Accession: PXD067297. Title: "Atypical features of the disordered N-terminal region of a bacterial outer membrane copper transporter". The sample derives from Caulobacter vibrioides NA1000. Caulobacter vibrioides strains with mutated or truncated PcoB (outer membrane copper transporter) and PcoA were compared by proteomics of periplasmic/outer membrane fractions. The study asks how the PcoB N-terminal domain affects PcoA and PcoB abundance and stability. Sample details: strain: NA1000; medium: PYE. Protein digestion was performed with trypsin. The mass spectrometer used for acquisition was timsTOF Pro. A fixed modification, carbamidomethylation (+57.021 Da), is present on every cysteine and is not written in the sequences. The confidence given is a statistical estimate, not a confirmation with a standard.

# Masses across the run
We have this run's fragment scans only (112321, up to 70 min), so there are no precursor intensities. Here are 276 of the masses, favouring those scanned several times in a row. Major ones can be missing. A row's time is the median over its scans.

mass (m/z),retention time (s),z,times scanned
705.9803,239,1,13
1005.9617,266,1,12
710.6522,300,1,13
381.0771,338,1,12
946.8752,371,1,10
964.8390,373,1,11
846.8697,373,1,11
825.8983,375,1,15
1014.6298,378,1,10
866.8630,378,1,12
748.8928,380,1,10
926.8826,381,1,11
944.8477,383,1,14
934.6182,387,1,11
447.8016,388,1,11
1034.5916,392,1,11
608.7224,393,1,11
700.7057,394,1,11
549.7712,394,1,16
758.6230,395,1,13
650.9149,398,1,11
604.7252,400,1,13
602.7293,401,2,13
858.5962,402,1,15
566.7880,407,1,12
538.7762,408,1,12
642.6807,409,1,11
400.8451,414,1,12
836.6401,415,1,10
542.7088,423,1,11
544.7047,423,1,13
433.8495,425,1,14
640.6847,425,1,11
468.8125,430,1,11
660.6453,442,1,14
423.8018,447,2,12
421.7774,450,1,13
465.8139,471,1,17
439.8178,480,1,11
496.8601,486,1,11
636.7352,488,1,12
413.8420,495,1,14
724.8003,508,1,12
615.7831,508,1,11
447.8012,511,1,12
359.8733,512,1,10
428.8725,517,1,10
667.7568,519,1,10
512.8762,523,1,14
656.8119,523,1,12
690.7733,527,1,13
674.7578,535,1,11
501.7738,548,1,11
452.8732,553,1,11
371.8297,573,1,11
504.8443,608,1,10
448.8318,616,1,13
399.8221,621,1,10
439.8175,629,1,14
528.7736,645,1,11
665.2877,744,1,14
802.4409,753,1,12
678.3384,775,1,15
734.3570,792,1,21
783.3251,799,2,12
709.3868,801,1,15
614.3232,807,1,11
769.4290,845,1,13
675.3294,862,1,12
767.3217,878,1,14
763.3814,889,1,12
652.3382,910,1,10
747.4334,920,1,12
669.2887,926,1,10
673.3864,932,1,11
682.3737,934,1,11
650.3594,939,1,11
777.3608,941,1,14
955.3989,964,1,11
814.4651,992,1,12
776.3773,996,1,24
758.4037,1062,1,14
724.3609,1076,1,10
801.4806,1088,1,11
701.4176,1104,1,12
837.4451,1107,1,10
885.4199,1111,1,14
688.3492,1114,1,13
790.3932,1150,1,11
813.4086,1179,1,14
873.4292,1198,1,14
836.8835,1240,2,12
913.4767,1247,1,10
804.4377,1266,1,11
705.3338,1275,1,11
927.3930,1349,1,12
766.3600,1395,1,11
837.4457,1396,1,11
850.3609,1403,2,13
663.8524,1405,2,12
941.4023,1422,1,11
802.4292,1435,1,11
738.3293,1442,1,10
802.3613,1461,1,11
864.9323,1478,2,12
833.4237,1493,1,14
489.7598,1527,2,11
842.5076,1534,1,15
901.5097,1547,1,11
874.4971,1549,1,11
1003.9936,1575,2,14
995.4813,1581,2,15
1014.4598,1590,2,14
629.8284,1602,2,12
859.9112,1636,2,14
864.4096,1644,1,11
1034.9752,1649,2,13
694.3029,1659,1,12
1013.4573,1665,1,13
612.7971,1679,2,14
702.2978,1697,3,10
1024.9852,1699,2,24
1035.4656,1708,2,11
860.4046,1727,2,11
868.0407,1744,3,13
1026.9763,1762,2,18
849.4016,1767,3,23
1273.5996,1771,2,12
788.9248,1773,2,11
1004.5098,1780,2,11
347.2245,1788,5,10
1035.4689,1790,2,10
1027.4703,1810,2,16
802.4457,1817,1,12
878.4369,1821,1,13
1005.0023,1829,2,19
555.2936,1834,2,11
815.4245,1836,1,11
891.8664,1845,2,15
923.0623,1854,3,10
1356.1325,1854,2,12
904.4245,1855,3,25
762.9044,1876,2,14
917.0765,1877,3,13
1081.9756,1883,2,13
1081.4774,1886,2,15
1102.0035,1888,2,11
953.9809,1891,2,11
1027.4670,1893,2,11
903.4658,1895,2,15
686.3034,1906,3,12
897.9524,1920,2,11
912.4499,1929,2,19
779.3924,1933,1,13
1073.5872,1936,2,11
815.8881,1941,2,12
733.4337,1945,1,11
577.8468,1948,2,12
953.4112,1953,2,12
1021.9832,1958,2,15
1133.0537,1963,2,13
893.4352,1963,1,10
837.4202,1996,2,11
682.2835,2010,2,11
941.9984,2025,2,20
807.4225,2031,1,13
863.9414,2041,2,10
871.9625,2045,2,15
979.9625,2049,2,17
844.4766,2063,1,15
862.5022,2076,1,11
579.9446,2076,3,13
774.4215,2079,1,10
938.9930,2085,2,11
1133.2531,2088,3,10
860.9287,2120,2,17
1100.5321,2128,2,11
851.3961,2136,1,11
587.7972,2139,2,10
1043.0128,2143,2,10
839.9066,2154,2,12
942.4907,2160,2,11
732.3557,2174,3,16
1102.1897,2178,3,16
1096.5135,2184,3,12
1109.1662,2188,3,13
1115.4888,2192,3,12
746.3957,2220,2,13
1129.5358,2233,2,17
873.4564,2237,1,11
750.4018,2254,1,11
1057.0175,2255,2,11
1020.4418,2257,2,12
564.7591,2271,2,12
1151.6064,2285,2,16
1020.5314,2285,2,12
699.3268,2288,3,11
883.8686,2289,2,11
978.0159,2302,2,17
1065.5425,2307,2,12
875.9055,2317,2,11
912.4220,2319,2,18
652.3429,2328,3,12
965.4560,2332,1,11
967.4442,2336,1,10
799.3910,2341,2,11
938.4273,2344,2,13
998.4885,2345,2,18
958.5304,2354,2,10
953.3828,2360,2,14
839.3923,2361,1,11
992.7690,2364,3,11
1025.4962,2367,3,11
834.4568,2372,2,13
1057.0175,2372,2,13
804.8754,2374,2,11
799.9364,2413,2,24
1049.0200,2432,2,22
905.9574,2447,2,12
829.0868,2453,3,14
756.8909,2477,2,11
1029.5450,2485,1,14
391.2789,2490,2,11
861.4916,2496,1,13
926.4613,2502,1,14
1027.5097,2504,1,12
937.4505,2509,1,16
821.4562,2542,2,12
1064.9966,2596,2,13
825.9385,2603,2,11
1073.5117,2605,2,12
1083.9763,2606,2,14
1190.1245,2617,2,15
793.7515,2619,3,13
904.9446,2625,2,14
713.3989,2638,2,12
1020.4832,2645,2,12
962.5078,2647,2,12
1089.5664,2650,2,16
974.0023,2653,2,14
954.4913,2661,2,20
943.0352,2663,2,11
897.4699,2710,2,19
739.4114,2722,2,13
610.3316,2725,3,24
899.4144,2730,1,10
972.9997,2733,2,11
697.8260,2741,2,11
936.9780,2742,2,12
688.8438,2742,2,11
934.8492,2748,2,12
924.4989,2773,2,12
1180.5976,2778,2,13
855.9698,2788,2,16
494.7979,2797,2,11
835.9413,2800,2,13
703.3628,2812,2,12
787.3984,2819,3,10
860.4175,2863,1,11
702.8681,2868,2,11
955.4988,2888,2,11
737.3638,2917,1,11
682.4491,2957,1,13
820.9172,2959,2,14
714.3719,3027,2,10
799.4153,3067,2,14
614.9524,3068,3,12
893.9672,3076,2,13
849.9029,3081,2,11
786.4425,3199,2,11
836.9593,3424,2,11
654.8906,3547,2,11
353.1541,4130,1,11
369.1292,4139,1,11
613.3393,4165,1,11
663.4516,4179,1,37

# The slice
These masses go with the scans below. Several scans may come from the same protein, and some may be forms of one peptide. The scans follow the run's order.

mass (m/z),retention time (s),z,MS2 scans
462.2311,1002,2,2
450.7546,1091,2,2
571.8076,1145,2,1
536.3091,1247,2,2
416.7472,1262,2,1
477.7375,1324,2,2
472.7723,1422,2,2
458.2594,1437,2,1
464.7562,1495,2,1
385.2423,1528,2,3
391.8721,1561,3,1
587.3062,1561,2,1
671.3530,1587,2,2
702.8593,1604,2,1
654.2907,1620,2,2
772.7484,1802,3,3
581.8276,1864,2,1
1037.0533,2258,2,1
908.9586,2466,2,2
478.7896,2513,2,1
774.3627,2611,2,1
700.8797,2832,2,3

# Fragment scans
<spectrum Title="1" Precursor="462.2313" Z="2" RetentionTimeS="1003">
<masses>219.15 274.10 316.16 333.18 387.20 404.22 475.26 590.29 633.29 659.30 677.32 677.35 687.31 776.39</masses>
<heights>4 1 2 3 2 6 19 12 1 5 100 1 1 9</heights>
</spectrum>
Fragment matches:
219.15 → a2+
274.10 → internal SDA
316.16 → b3-H2O+
333.18 → y3+
387.20 → y4-NH3+
404.22 → y4+
475.26 → y5+
590.29 → y6+
659.30 → y7-H2O+
677.32 → y7+
776.39 → y8+
Peptide call: FVSDAATGR (confidence 99%)

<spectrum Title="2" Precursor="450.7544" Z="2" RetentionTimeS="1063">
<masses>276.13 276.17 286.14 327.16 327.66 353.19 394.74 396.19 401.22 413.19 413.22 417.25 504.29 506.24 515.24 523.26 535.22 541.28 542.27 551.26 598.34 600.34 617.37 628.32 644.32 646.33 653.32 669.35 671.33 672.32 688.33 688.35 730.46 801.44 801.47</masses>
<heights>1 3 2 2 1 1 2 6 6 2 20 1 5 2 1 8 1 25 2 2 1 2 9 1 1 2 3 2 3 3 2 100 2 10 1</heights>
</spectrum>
Fragment matches:
276.17 → y2+
396.19 → y3-NH3+
401.22 → y6++
413.19 → internal FQH
413.22 → y3+
541.28 → y4+
671.33 → y5-NH3+
688.35 → y5+
801.44 → y6+
Peptide call: VIFQHTR (confidence 99%)

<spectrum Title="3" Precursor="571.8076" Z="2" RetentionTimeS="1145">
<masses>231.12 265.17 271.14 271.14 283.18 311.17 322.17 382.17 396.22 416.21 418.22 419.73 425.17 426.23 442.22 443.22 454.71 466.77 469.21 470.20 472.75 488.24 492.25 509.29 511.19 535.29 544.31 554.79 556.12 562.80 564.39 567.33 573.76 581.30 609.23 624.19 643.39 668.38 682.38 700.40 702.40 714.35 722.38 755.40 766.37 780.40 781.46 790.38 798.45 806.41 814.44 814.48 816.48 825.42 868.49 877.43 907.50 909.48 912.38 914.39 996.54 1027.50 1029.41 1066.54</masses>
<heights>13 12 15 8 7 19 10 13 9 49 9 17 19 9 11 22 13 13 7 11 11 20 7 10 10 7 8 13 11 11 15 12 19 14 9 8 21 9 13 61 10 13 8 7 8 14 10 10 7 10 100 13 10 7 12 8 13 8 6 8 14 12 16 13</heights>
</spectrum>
Fragment matches:
311.17 → b4-H2O+
416.21 → y4+
443.22 → b5+
544.31 → y5+
562.80 → parent-H2O++
581.30 → b7-H2O+
643.39 → y6+
682.38 → y7-H2O+
700.40 → y7+
814.44 → y8+
907.50 → b10-H2O+
996.54 → b11+
Peptide call: GASINGVKPTAQ (confidence 99%)

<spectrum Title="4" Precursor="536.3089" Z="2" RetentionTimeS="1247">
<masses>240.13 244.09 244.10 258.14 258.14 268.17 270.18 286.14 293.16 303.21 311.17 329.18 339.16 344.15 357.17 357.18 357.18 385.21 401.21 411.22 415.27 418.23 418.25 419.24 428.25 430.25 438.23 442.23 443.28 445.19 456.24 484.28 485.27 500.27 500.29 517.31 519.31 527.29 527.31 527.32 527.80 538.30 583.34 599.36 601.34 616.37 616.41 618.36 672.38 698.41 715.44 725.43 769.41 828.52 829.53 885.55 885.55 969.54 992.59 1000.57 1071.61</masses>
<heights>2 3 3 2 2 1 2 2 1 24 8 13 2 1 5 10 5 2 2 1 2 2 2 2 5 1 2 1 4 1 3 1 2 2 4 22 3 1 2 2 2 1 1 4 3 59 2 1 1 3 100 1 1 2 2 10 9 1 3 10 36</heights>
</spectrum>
Fragment matches:
244.10 → b3+
270.18 → internal GIV
286.14 → internal DGI
303.21 → y2+
329.18 → a4+
357.18 → b4+
385.21 → internal DGIV
401.21 → y3-NH3+
418.25 → y3+
428.25 → a5+
438.23 → b5-H2O+
443.28 → y8++
456.24 → b5+
500.29 → y4-NH3+
517.31 → y4+
527.31 → parent-H2O++
527.80 → parent-NH3++
599.36 → y5-NH3+
616.37 → y5+
698.41 → y6-NH3+
715.44 → y6+
769.41 → b8+
828.52 → y7+
885.55 → y8+
1000.57 → y9+
1071.61 → parent+
Peptide call: ADGIVVVDKR (confidence 99%)

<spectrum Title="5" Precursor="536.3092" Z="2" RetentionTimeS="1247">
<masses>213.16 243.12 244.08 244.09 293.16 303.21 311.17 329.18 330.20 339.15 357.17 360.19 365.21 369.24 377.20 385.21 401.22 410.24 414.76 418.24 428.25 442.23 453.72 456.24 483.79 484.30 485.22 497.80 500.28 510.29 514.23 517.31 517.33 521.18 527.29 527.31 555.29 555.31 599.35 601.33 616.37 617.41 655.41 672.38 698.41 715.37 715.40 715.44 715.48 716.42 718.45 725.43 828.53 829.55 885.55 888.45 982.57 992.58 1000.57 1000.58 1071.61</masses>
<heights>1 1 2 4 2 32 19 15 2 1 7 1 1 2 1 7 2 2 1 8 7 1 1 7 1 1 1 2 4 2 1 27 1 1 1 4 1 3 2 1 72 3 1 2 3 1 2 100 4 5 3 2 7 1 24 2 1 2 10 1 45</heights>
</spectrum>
The same precursor as scan 4 and at about the same time. Shared peaks include that scan's y2+, y3+, y4+, y5+, y6+, y7+, y8+ and y9+.
Fragment matches:
244.09 → b3+
303.21 → y2+
329.18 → a4+
357.17 → b4+
369.24 → internal GIVV
385.21 → internal DGIV
401.22 → y3-NH3+
414.76 → y7++
418.24 → y3+
428.25 → a5+
456.24 → b5+
500.28 → y4-NH3+
517.31 → y4+
555.31 → b6+
599.35 → y5-NH3+
616.37 → y5+
698.41 → y6-NH3+
715.44 → y6+
828.53 → y7+
885.55 → y8+
982.57 → y9-H2O+
1000.58 → y9+
1071.61 → parent+
Peptide call: ADGIVVVDKR (confidence 99%)

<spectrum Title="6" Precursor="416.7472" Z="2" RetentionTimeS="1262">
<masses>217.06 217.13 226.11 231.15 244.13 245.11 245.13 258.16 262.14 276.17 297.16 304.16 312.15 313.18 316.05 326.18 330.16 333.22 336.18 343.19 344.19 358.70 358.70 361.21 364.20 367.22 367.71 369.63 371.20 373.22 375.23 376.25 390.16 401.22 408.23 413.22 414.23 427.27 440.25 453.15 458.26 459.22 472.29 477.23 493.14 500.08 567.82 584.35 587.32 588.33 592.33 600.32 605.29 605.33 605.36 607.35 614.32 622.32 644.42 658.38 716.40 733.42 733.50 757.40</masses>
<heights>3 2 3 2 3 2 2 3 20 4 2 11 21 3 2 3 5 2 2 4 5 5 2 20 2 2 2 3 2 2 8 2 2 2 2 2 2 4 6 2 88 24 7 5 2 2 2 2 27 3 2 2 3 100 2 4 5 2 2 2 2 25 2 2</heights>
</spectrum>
Fragment matches:
244.13 → y2-H2O+
262.14 → y2+
276.17 → internal KF
312.15 → internal PVD
343.19 → y3-H2O+
344.19 → internal FPV
358.70 → y6-NH3++
361.21 → y3+
367.22 → y6++
373.22 → internal KFP
375.23 → b3+
408.23 → parent-NH3++
440.25 → y4-H2O+
458.26 → y4+
459.22 → internal FPVD
472.29 → b4+
587.32 → y5-H2O+
605.33 → y5+
716.40 → y6-NH3+
733.42 → y6+
Peptide call: VKFPVDK (confidence 98%)

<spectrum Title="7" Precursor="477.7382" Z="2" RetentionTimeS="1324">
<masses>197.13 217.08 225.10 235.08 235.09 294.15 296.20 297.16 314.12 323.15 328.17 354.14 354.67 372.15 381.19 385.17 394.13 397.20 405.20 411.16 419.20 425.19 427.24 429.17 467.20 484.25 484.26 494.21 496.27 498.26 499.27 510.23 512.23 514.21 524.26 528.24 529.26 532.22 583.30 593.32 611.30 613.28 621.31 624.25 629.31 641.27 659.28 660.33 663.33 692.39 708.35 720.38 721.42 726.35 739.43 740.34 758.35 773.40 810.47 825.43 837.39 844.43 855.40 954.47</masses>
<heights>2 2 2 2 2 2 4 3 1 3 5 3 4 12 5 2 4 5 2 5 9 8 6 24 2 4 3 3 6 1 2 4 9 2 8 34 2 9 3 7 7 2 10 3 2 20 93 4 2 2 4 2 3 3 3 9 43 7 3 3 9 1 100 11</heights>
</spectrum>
Fragment matches:
197.13 → b2+
217.08 → y2-H2O+
235.09 → y2+
296.20 → b3+
328.17 → internal PVM
354.14 → y3-H2O+
372.15 → y3+
381.19 → internal VGHS
411.16 → y4-H2O+
419.20 → y8-H2O++
425.19 → internal MVGH
427.24 → b4+
429.17 → y4+
484.26 → internal PVMVG
510.23 → y5-H2O+
528.24 → y5+
621.31 → internal PVMVGH
641.27 → y6-H2O+
659.28 → y6+
692.39 → a7+
720.38 → b7+
740.34 → y7-H2O+
758.35 → y7+
837.39 → y8-H2O+
855.40 → y8+
954.47 → parent+
Peptide call: VPVMVGHSE (confidence 99%)

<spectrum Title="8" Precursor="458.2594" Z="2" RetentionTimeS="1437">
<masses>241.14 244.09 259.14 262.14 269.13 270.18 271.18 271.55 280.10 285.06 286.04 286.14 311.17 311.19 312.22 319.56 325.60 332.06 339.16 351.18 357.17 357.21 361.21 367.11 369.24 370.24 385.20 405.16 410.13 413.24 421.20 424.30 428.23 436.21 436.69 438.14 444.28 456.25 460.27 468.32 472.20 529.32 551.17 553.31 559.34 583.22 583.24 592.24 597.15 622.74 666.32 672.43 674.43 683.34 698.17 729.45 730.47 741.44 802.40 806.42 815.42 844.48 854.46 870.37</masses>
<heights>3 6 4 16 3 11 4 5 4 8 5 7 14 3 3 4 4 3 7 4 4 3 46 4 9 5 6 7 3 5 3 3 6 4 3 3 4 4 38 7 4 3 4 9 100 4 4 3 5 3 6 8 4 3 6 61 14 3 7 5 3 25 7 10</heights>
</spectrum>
Compared with scan 4, this peptide measures about 156.10 Da lighter. Recurring here: that scan's b4+ and b5+. Moved by the same mass: that scan's y3+ to 262.14 (y2+ here), y4+ to 361.21 (y3+ here), y5+ to 460.27 (y4+ here), y6+ to 559.34 (y5+ here), y7+ to 672.43 (y6+ here).
Fragment matches:
262.14 → y2+
270.18 → internal GIV
286.14 → internal DGI
312.22 → internal IVV
339.16 → b4-H2O+
357.17 → b4+
361.21 → y3+
369.24 → internal GIVV
385.20 → internal DGIV
413.24 → internal VVVD
456.25 → b5+
460.27 → y4+
559.34 → y5+
672.43 → y6+
729.45 → y7+
844.48 → y8+
Peptide call: ADGIVVVDK (confidence 99%)

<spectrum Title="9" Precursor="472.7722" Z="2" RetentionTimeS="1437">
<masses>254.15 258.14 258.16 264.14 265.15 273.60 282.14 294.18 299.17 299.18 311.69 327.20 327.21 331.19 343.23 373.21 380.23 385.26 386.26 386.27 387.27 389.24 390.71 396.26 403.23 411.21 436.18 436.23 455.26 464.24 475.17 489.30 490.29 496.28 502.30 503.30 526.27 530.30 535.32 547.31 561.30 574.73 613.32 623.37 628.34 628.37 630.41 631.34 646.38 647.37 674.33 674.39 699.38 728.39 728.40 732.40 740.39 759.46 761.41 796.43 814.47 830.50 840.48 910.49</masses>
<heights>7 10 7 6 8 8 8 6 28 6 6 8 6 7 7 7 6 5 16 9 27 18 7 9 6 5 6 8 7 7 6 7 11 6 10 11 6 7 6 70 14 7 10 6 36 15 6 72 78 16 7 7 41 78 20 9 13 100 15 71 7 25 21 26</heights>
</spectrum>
Fragment matches:
258.14 → y2-H2O+
265.15 → y5-H2O++
282.14 → b3-NH3+
299.17 → b3+
380.23 → y7++
389.24 → y3+
455.26 → b5+
490.29 → y4+
547.31 → y5+
628.37 → y6-H2O+
646.38 → y6+
759.46 → y7+
830.50 → y8+
Peptide call: NAIVGTIEK (confidence 99%)

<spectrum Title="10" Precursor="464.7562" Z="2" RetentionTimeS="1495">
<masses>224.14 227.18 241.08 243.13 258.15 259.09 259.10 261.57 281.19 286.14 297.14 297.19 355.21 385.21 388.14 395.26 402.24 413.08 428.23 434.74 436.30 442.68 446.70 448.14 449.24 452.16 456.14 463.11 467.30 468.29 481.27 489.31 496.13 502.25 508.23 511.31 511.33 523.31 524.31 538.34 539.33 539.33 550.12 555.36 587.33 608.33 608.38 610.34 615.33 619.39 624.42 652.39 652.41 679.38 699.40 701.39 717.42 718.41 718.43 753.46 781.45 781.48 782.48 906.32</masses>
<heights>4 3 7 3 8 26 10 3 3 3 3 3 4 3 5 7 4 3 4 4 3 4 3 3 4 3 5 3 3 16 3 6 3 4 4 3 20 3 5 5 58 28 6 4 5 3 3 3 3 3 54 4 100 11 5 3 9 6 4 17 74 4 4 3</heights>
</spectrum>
Fragment matches:
258.15 → b2+
259.09 → y2-H2O+
355.21 → b3+
395.26 → internal PLAL
468.29 → b4+
511.33 → a5+
524.31 → internal PLALE
539.33 → b5+
624.42 → a6+
652.41 → b6+
753.46 → a7+
781.45 → b7+
Peptide call: TRPLALEE (confidence 95%)

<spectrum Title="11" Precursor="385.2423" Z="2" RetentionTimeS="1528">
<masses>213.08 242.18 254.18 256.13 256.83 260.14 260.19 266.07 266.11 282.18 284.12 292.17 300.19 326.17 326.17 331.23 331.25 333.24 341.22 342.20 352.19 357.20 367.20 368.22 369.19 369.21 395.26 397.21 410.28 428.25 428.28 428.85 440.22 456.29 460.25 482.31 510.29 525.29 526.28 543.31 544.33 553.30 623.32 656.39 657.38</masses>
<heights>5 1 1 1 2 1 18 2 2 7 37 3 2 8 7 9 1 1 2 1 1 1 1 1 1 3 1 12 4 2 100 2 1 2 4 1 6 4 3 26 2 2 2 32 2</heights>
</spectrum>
Fragment matches:
260.19 → y2+
282.18 → internal PAI
284.12 → internal DPA
326.17 → internal LDP
331.23 → y3+
342.20 → b3+
397.21 → internal LDPA
410.28 → y4-H2O+
428.28 → y4+
510.29 → b5+
525.29 → y5-H2O+
526.28 → y5-NH3+
543.31 → y5+
656.39 → y6+
Peptide call: ILDPAIK (confidence 99%)

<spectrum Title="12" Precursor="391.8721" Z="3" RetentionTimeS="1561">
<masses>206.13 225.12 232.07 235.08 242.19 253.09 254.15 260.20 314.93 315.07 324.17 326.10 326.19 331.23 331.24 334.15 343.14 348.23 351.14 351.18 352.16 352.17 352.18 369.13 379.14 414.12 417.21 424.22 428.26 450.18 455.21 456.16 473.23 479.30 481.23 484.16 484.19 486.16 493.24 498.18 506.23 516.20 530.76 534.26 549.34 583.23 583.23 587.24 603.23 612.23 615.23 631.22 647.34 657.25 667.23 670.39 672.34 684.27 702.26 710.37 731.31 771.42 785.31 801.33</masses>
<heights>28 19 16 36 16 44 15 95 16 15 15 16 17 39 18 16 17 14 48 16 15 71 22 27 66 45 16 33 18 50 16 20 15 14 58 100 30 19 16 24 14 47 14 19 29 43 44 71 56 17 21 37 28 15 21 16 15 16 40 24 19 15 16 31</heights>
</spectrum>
Fragment matches:
242.19 → y2-H2O+
260.20 → y2+
331.23 → y3+
481.23 → y8++
549.34 → y5+
Peptide call: LVDHCAFALK (confidence 75%)

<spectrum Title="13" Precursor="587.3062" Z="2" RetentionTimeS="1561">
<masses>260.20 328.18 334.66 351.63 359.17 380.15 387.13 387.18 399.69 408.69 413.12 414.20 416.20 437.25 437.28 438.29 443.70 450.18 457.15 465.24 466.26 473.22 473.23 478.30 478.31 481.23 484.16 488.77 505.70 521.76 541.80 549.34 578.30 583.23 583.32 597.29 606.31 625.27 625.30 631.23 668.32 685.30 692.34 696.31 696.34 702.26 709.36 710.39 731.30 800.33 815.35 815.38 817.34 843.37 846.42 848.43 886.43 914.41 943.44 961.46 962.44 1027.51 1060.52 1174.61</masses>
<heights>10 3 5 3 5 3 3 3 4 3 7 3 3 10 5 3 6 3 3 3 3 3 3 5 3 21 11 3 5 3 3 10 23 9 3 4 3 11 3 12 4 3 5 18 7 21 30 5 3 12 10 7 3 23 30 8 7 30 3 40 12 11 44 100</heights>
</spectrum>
Fragment matches:
260.20 → y2+
328.18 → b3+
437.25 → a4+
465.24 → b4+
478.30 → y4+
481.23 → y8++
484.16 → internal DHCA
521.76 → y9-H2O++
549.34 → y5+
578.30 → parent-H2O++
625.27 → b5+
668.32 → a6+
692.34 → y6-NH3+
696.31 → b6+
709.36 → y6+
815.38 → a7+
843.37 → b7+
846.42 → y7+
914.41 → b8+
943.44 → y8-H2O+
961.46 → y8+
1027.51 → b9+
1060.52 → y9+
Peptide call: LVDHCAFALK (confidence 99%)

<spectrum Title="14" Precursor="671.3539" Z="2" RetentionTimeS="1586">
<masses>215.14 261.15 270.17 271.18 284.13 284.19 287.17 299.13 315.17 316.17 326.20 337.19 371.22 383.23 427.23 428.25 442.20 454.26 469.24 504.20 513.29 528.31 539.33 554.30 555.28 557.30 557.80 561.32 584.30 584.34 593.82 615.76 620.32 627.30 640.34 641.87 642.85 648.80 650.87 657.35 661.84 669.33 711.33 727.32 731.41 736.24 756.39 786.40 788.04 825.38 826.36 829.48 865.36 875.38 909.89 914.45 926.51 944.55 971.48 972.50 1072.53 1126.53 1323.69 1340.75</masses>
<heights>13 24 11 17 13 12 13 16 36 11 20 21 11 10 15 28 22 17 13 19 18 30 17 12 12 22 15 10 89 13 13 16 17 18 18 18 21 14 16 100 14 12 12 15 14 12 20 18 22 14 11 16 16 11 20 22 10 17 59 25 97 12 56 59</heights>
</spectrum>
Fragment matches:
284.13 → internal APD
428.25 → b5+
584.30 → y12-H2O++
642.85 → y13++
657.35 → y6+
756.39 → b9+
786.40 → y7+
914.45 → y9+
971.48 → y10+
1072.53 → y11+
Peptide call: GVLTGGAQ(+0.98)APDLNK (confidence 99%)

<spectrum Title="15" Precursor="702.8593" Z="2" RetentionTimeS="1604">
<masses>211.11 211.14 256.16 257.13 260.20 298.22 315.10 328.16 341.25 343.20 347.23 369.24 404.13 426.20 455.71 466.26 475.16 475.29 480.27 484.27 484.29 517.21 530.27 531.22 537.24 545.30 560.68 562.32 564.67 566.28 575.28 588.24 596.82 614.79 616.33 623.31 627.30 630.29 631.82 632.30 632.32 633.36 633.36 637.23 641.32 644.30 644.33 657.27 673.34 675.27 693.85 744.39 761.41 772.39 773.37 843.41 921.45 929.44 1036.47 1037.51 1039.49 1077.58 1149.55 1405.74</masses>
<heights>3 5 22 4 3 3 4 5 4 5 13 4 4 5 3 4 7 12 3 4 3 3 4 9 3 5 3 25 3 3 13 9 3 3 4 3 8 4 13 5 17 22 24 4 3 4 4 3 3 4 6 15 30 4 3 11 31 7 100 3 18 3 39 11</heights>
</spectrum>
Fragment matches:
256.16 → b3+
260.20 → y2+
347.23 → y3+
369.24 → b4+
466.26 → b5-H2O+
475.16 → internal DCQA
475.29 → y4+
484.27 → b5+
545.30 → y5-NH3+
562.32 → y5+
566.28 → y10-H2O++
575.28 → y10++
616.33 → y6-NH3+
623.31 → y11-NH3++
631.82 → y11++
632.32 → y11++ 13C
633.36 → y6+
644.30 → b6+
693.85 → parent-H2O++
744.39 → y7-NH3+
761.41 → y7+
843.41 → b8+
921.45 → y8+
1036.47 → y9+
1149.55 → y10+
Peptide call: AALLDCQASQSLK (confidence 99%)

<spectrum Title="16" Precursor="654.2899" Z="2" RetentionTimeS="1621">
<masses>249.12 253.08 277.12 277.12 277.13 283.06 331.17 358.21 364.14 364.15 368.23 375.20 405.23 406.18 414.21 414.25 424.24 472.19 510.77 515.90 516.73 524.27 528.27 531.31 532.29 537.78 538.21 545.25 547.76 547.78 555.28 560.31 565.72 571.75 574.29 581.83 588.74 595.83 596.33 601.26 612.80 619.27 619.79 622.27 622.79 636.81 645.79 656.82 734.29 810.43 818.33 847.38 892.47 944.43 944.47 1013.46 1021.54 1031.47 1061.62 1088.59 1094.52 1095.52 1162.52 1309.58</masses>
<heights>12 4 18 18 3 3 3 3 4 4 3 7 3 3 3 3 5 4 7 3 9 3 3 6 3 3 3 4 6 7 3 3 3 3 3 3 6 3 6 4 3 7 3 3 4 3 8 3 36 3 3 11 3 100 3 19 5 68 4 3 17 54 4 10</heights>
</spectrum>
Fragment matches:
249.12 → a2+
277.12 → b2+
364.15 → b3+
375.20 → y3+
571.75 → y10-H2O++
574.29 → b5+
601.26 → y5-H2O+
619.27 → y5+
645.79 → parent-NH3++
734.29 → y6+
847.38 → y7+
944.43 → y8+
1013.46 → y9-H2O+
1031.47 → y9+
Peptide call: FESPLDEDEAR (confidence 99%)

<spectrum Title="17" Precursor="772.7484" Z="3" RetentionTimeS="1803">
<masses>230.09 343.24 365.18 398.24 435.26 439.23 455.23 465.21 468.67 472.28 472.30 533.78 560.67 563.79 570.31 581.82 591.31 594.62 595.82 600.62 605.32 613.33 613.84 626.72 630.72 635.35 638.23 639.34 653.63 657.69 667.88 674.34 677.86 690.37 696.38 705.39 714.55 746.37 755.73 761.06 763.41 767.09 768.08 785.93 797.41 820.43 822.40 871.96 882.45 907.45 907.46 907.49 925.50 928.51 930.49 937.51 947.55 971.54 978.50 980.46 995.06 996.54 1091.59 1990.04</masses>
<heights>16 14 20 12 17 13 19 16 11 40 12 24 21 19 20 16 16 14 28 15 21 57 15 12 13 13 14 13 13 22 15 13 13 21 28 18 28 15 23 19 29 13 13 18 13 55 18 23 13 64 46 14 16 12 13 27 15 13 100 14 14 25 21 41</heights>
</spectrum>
Fragment matches:
398.24 → internal KPTA
472.28 → y4+
613.33 → b13++
635.35 → y5+
696.38 → b15-H2O++
705.39 → b15++
746.37 → y6-NH3+
763.41 → y6+
767.09 → parent-NH3+++
820.43 → y7+
907.46 → y8+
907.49 → b10-H2O+
925.50 → b10+
928.51 → y18-H2O++
937.51 → y18++
978.50 → y9+
996.54 → b11+
1091.59 → y10+
Peptide call: GASINGVKPTAQTIASGQYPLSR (confidence 90%)

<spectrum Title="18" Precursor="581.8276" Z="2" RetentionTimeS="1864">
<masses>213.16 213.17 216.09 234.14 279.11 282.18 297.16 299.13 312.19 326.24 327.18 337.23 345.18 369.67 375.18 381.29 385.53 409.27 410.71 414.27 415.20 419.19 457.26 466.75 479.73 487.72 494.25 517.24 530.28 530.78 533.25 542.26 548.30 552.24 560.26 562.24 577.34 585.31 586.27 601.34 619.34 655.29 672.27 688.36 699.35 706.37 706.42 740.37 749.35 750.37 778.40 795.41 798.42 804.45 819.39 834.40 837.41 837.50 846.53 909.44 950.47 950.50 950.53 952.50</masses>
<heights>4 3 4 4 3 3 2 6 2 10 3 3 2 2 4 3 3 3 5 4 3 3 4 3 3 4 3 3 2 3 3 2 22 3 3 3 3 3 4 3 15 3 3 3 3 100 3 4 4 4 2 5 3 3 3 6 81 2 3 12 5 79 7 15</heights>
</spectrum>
Fragment matches:
213.16 → b2+
234.14 → y2+
326.24 → b3+
345.18 → y8-NH3++
466.75 → y10-H2O++
548.30 → y6+
619.34 → y7+
688.36 → y8-H2O+
706.37 → y8+
798.42 → b9-H2O+
819.39 → y9-H2O+
837.41 → y9+
950.50 → y10+
Peptide call: LVLMSAGGSISK (confidence 99%)

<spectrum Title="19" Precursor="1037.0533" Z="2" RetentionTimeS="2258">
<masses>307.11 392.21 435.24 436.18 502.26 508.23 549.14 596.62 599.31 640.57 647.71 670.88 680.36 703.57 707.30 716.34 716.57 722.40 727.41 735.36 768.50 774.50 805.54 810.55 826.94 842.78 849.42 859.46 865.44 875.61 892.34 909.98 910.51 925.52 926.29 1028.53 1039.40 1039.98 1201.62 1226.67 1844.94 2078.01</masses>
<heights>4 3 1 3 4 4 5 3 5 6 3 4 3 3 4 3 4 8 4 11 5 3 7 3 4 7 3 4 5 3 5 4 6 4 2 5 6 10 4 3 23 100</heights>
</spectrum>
Against scan 17, this peptide measures about 243.13 Da lighter. The peaks in common include that scan's b10+. Moved by the same mass: that scan's y5+ to 392.21 (y3+ here), y9+ to 735.36 (y7+ here).
Fragment matches:
392.21 → y3+
502.26 → y4-H2O+
599.31 → b7+
727.41 → b8+
735.36 → y7+
925.52 → b10+
1028.53 → parent-NH3++
1844.94 → b19+
Peptide call: GASINGVKPTAQTIASGQYPL (confidence 80%)

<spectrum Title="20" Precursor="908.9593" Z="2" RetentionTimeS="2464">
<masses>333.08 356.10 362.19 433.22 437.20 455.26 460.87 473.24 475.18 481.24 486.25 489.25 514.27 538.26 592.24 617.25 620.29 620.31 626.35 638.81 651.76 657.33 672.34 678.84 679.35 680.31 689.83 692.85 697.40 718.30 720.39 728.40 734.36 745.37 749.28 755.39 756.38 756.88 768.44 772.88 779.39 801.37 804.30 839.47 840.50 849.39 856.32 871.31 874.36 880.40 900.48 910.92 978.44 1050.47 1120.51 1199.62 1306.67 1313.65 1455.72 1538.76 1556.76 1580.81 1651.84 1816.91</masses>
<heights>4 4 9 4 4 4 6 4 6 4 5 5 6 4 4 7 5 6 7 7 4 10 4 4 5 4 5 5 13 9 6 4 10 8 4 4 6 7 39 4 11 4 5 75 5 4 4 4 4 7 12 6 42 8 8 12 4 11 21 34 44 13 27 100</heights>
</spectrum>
Fragment matches:
362.19 → y3+
475.18 → internal PDFD
486.25 → y5-H2O+
626.35 → b5+
657.33 → b12++
692.85 → b13++
697.40 → b6+
768.44 → b7+
839.47 → b8+
978.44 → y9+
1120.51 → y11+
1313.65 → b12+
1455.72 → b14+
1538.76 → b15-H2O+
1556.76 → b15+
1651.84 → b16-H2O+
1816.91 → parent+
Peptide call: LRDQLAAAPDFDAATLE (confidence 99%)

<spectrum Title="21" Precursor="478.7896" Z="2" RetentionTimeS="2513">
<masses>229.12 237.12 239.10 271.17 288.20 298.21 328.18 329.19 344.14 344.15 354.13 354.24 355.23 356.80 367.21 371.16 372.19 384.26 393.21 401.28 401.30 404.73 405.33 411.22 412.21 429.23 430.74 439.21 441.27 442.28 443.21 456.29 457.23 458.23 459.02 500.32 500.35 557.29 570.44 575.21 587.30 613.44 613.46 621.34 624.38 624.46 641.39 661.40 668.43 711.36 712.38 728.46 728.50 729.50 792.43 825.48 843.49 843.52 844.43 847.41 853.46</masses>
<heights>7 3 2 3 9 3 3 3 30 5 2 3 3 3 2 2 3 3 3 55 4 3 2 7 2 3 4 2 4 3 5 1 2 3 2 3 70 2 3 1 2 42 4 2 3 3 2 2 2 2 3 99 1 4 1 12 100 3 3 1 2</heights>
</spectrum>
Fragment matches:
229.12 → b2+
271.17 → y2-NH3+
288.20 → y2+
328.18 → internal DLV
344.14 → b3+
384.26 → y3-NH3+
401.28 → y3+
439.21 → b4-H2O+
441.27 → internal DLVL
457.23 → b4+
500.35 → y4+
613.44 → y5+
728.46 → y6+
825.48 → y7-H2O+
843.49 → y7+
Peptide call: LDDLVLLR (confidence 99%)

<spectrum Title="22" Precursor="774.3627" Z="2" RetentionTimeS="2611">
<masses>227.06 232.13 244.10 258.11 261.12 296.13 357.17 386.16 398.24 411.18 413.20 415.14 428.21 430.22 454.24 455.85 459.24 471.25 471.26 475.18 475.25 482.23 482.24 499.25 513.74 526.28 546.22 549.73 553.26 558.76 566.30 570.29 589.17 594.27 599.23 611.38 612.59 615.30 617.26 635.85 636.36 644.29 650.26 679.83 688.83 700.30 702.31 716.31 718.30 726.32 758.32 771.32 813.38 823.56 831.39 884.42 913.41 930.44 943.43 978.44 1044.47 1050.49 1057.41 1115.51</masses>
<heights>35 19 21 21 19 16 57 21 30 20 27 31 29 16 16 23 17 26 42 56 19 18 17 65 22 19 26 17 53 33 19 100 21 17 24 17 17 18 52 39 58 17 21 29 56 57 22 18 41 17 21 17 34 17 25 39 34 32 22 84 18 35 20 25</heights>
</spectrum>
Compared with scan 20, this peptide measures about 269.19 Da lighter. Shared peaks include that scan's y9+. Shifted by that mass: that scan's b6+ to 428.21 (b4+ here), b7+ to 499.25 (b5+ here), b8+ to 570.29 (b6+ here), b12+ to 1044.47 (b10+ here).
Fragment matches:
227.06 → b2-NH3+
258.11 → internal DAA
357.17 → b3+
411.18 → b4-NH3+
428.21 → b4+
471.26 → a5+
475.18 → internal PDFD
482.23 → b5-NH3+
499.25 → b5+
546.22 → internal PDFDA
553.26 → b6-NH3+
570.29 → b6+
617.26 → internal PDFDAA
978.44 → y9+
1044.47 → b10+
1115.51 → b11+
Peptide call: DQLAAAPDFDAATLE (confidence 90%)

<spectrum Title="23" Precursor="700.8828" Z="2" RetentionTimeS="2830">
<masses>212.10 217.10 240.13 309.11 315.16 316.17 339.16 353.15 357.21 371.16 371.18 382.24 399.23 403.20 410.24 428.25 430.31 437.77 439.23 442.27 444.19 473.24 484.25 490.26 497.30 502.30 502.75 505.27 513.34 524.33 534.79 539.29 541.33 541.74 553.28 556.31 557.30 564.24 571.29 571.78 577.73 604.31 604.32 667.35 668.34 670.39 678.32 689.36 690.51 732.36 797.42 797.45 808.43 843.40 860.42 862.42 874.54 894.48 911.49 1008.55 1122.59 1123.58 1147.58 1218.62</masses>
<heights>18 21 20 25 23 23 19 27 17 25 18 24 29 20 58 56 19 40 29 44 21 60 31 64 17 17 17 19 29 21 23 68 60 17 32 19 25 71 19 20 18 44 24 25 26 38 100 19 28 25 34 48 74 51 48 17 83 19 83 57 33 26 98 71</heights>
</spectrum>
Fragment matches:
315.16 → b3+
410.24 → b4-H2O+
428.25 → b4+
439.23 → internal NPNL
442.27 → internal QSLI
473.24 → y4-NH3+
484.25 → internal IQQN
490.26 → y4+
513.34 → a5+
541.33 → b5+
604.31 → y5+
732.36 → y6+
797.45 → b7+
843.40 → y7-NH3+
860.42 → y7+
894.48 → b8-NH3+
911.49 → b8+
1008.55 → b9+
1122.59 → b10+
Peptide call: VQSLIQQNPNLF (confidence 99%)

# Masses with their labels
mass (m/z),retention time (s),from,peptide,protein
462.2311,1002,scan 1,FVSDAATGR,Phosphate-binding protein (A0A0H3C9T4)
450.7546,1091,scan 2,VIFQHTR,gltX
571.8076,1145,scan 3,GASINGVKPTAQ,Phosphate-binding protein (A0A0H3C9T4)
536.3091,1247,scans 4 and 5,ADGIVVVDKR,asd
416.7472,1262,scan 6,VKFPVDK,asd
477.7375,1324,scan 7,VPVMVGHSE,asd
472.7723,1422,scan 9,NAIVGTIEK,Phosphate-binding protein (A0A0H3C9T4)
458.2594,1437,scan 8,ADGIVVVDK,asd
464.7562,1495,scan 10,TRPLALEE,gltX
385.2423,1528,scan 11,ILDPAIK,asd
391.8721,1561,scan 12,LVDHCAFALK (uncertain),"gltX, if the peptide is right"
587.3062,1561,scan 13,LVDHCAFALK,gltX
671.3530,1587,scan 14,GVLTGGAQ(+0.98)APDLNK,gltX
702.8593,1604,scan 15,AALLDCQASQSLK,L-serine dehydratase (A0A0H3CB11)
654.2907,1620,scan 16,FESPLDEDEAR,asd
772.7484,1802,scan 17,GASINGVKPTAQTIASGQYPLSR,Phosphate-binding protein (A0A0H3C9T4)
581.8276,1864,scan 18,LVLMSAGGSISK,asd
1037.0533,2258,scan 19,GASINGVKPTAQTIASGQYPL (uncertain),"Phosphate-binding protein (A0A0H3C9T4), if the peptide is right"
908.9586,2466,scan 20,LRDQLAAAPDFDAATLE,gltX
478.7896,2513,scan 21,LDDLVLLR,gltX
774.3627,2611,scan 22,DQLAAAPDFDAATLE,gltX
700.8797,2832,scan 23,VQSLIQQNPNLF,YnbE-like lipoprotein (A0A0H3CDP7)

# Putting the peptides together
- Scans 1, 3, 9 and 17: 4 peptides of Phosphate-binding protein (CCNA_01583, A0A0H3C9T4). These scans cover residues 227-235, 257-279 and 303-311 of its 346 residues. Scan 19 may belong here too.
- Scans 2, 10, 13, 14, 20, 21 and 22: 7 peptides of Glutamate--tRNA ligase (gltX, Q9A721). These scans cover residues 78-84, 170-177, 362-379, 396-412 and 435-448 of its 470 residues. Scan 12 may belong here too.
- Scans 4, 5, 6, 7, 8, 11, 16 and 18: 7 peptides of Aspartate-semialdehyde dehydrogenase (asd, A0A0H3C356). These scans cover residues 25-31, 67-78, 221-227, 235-243, 249-259 and 265-274 of its 342 residues.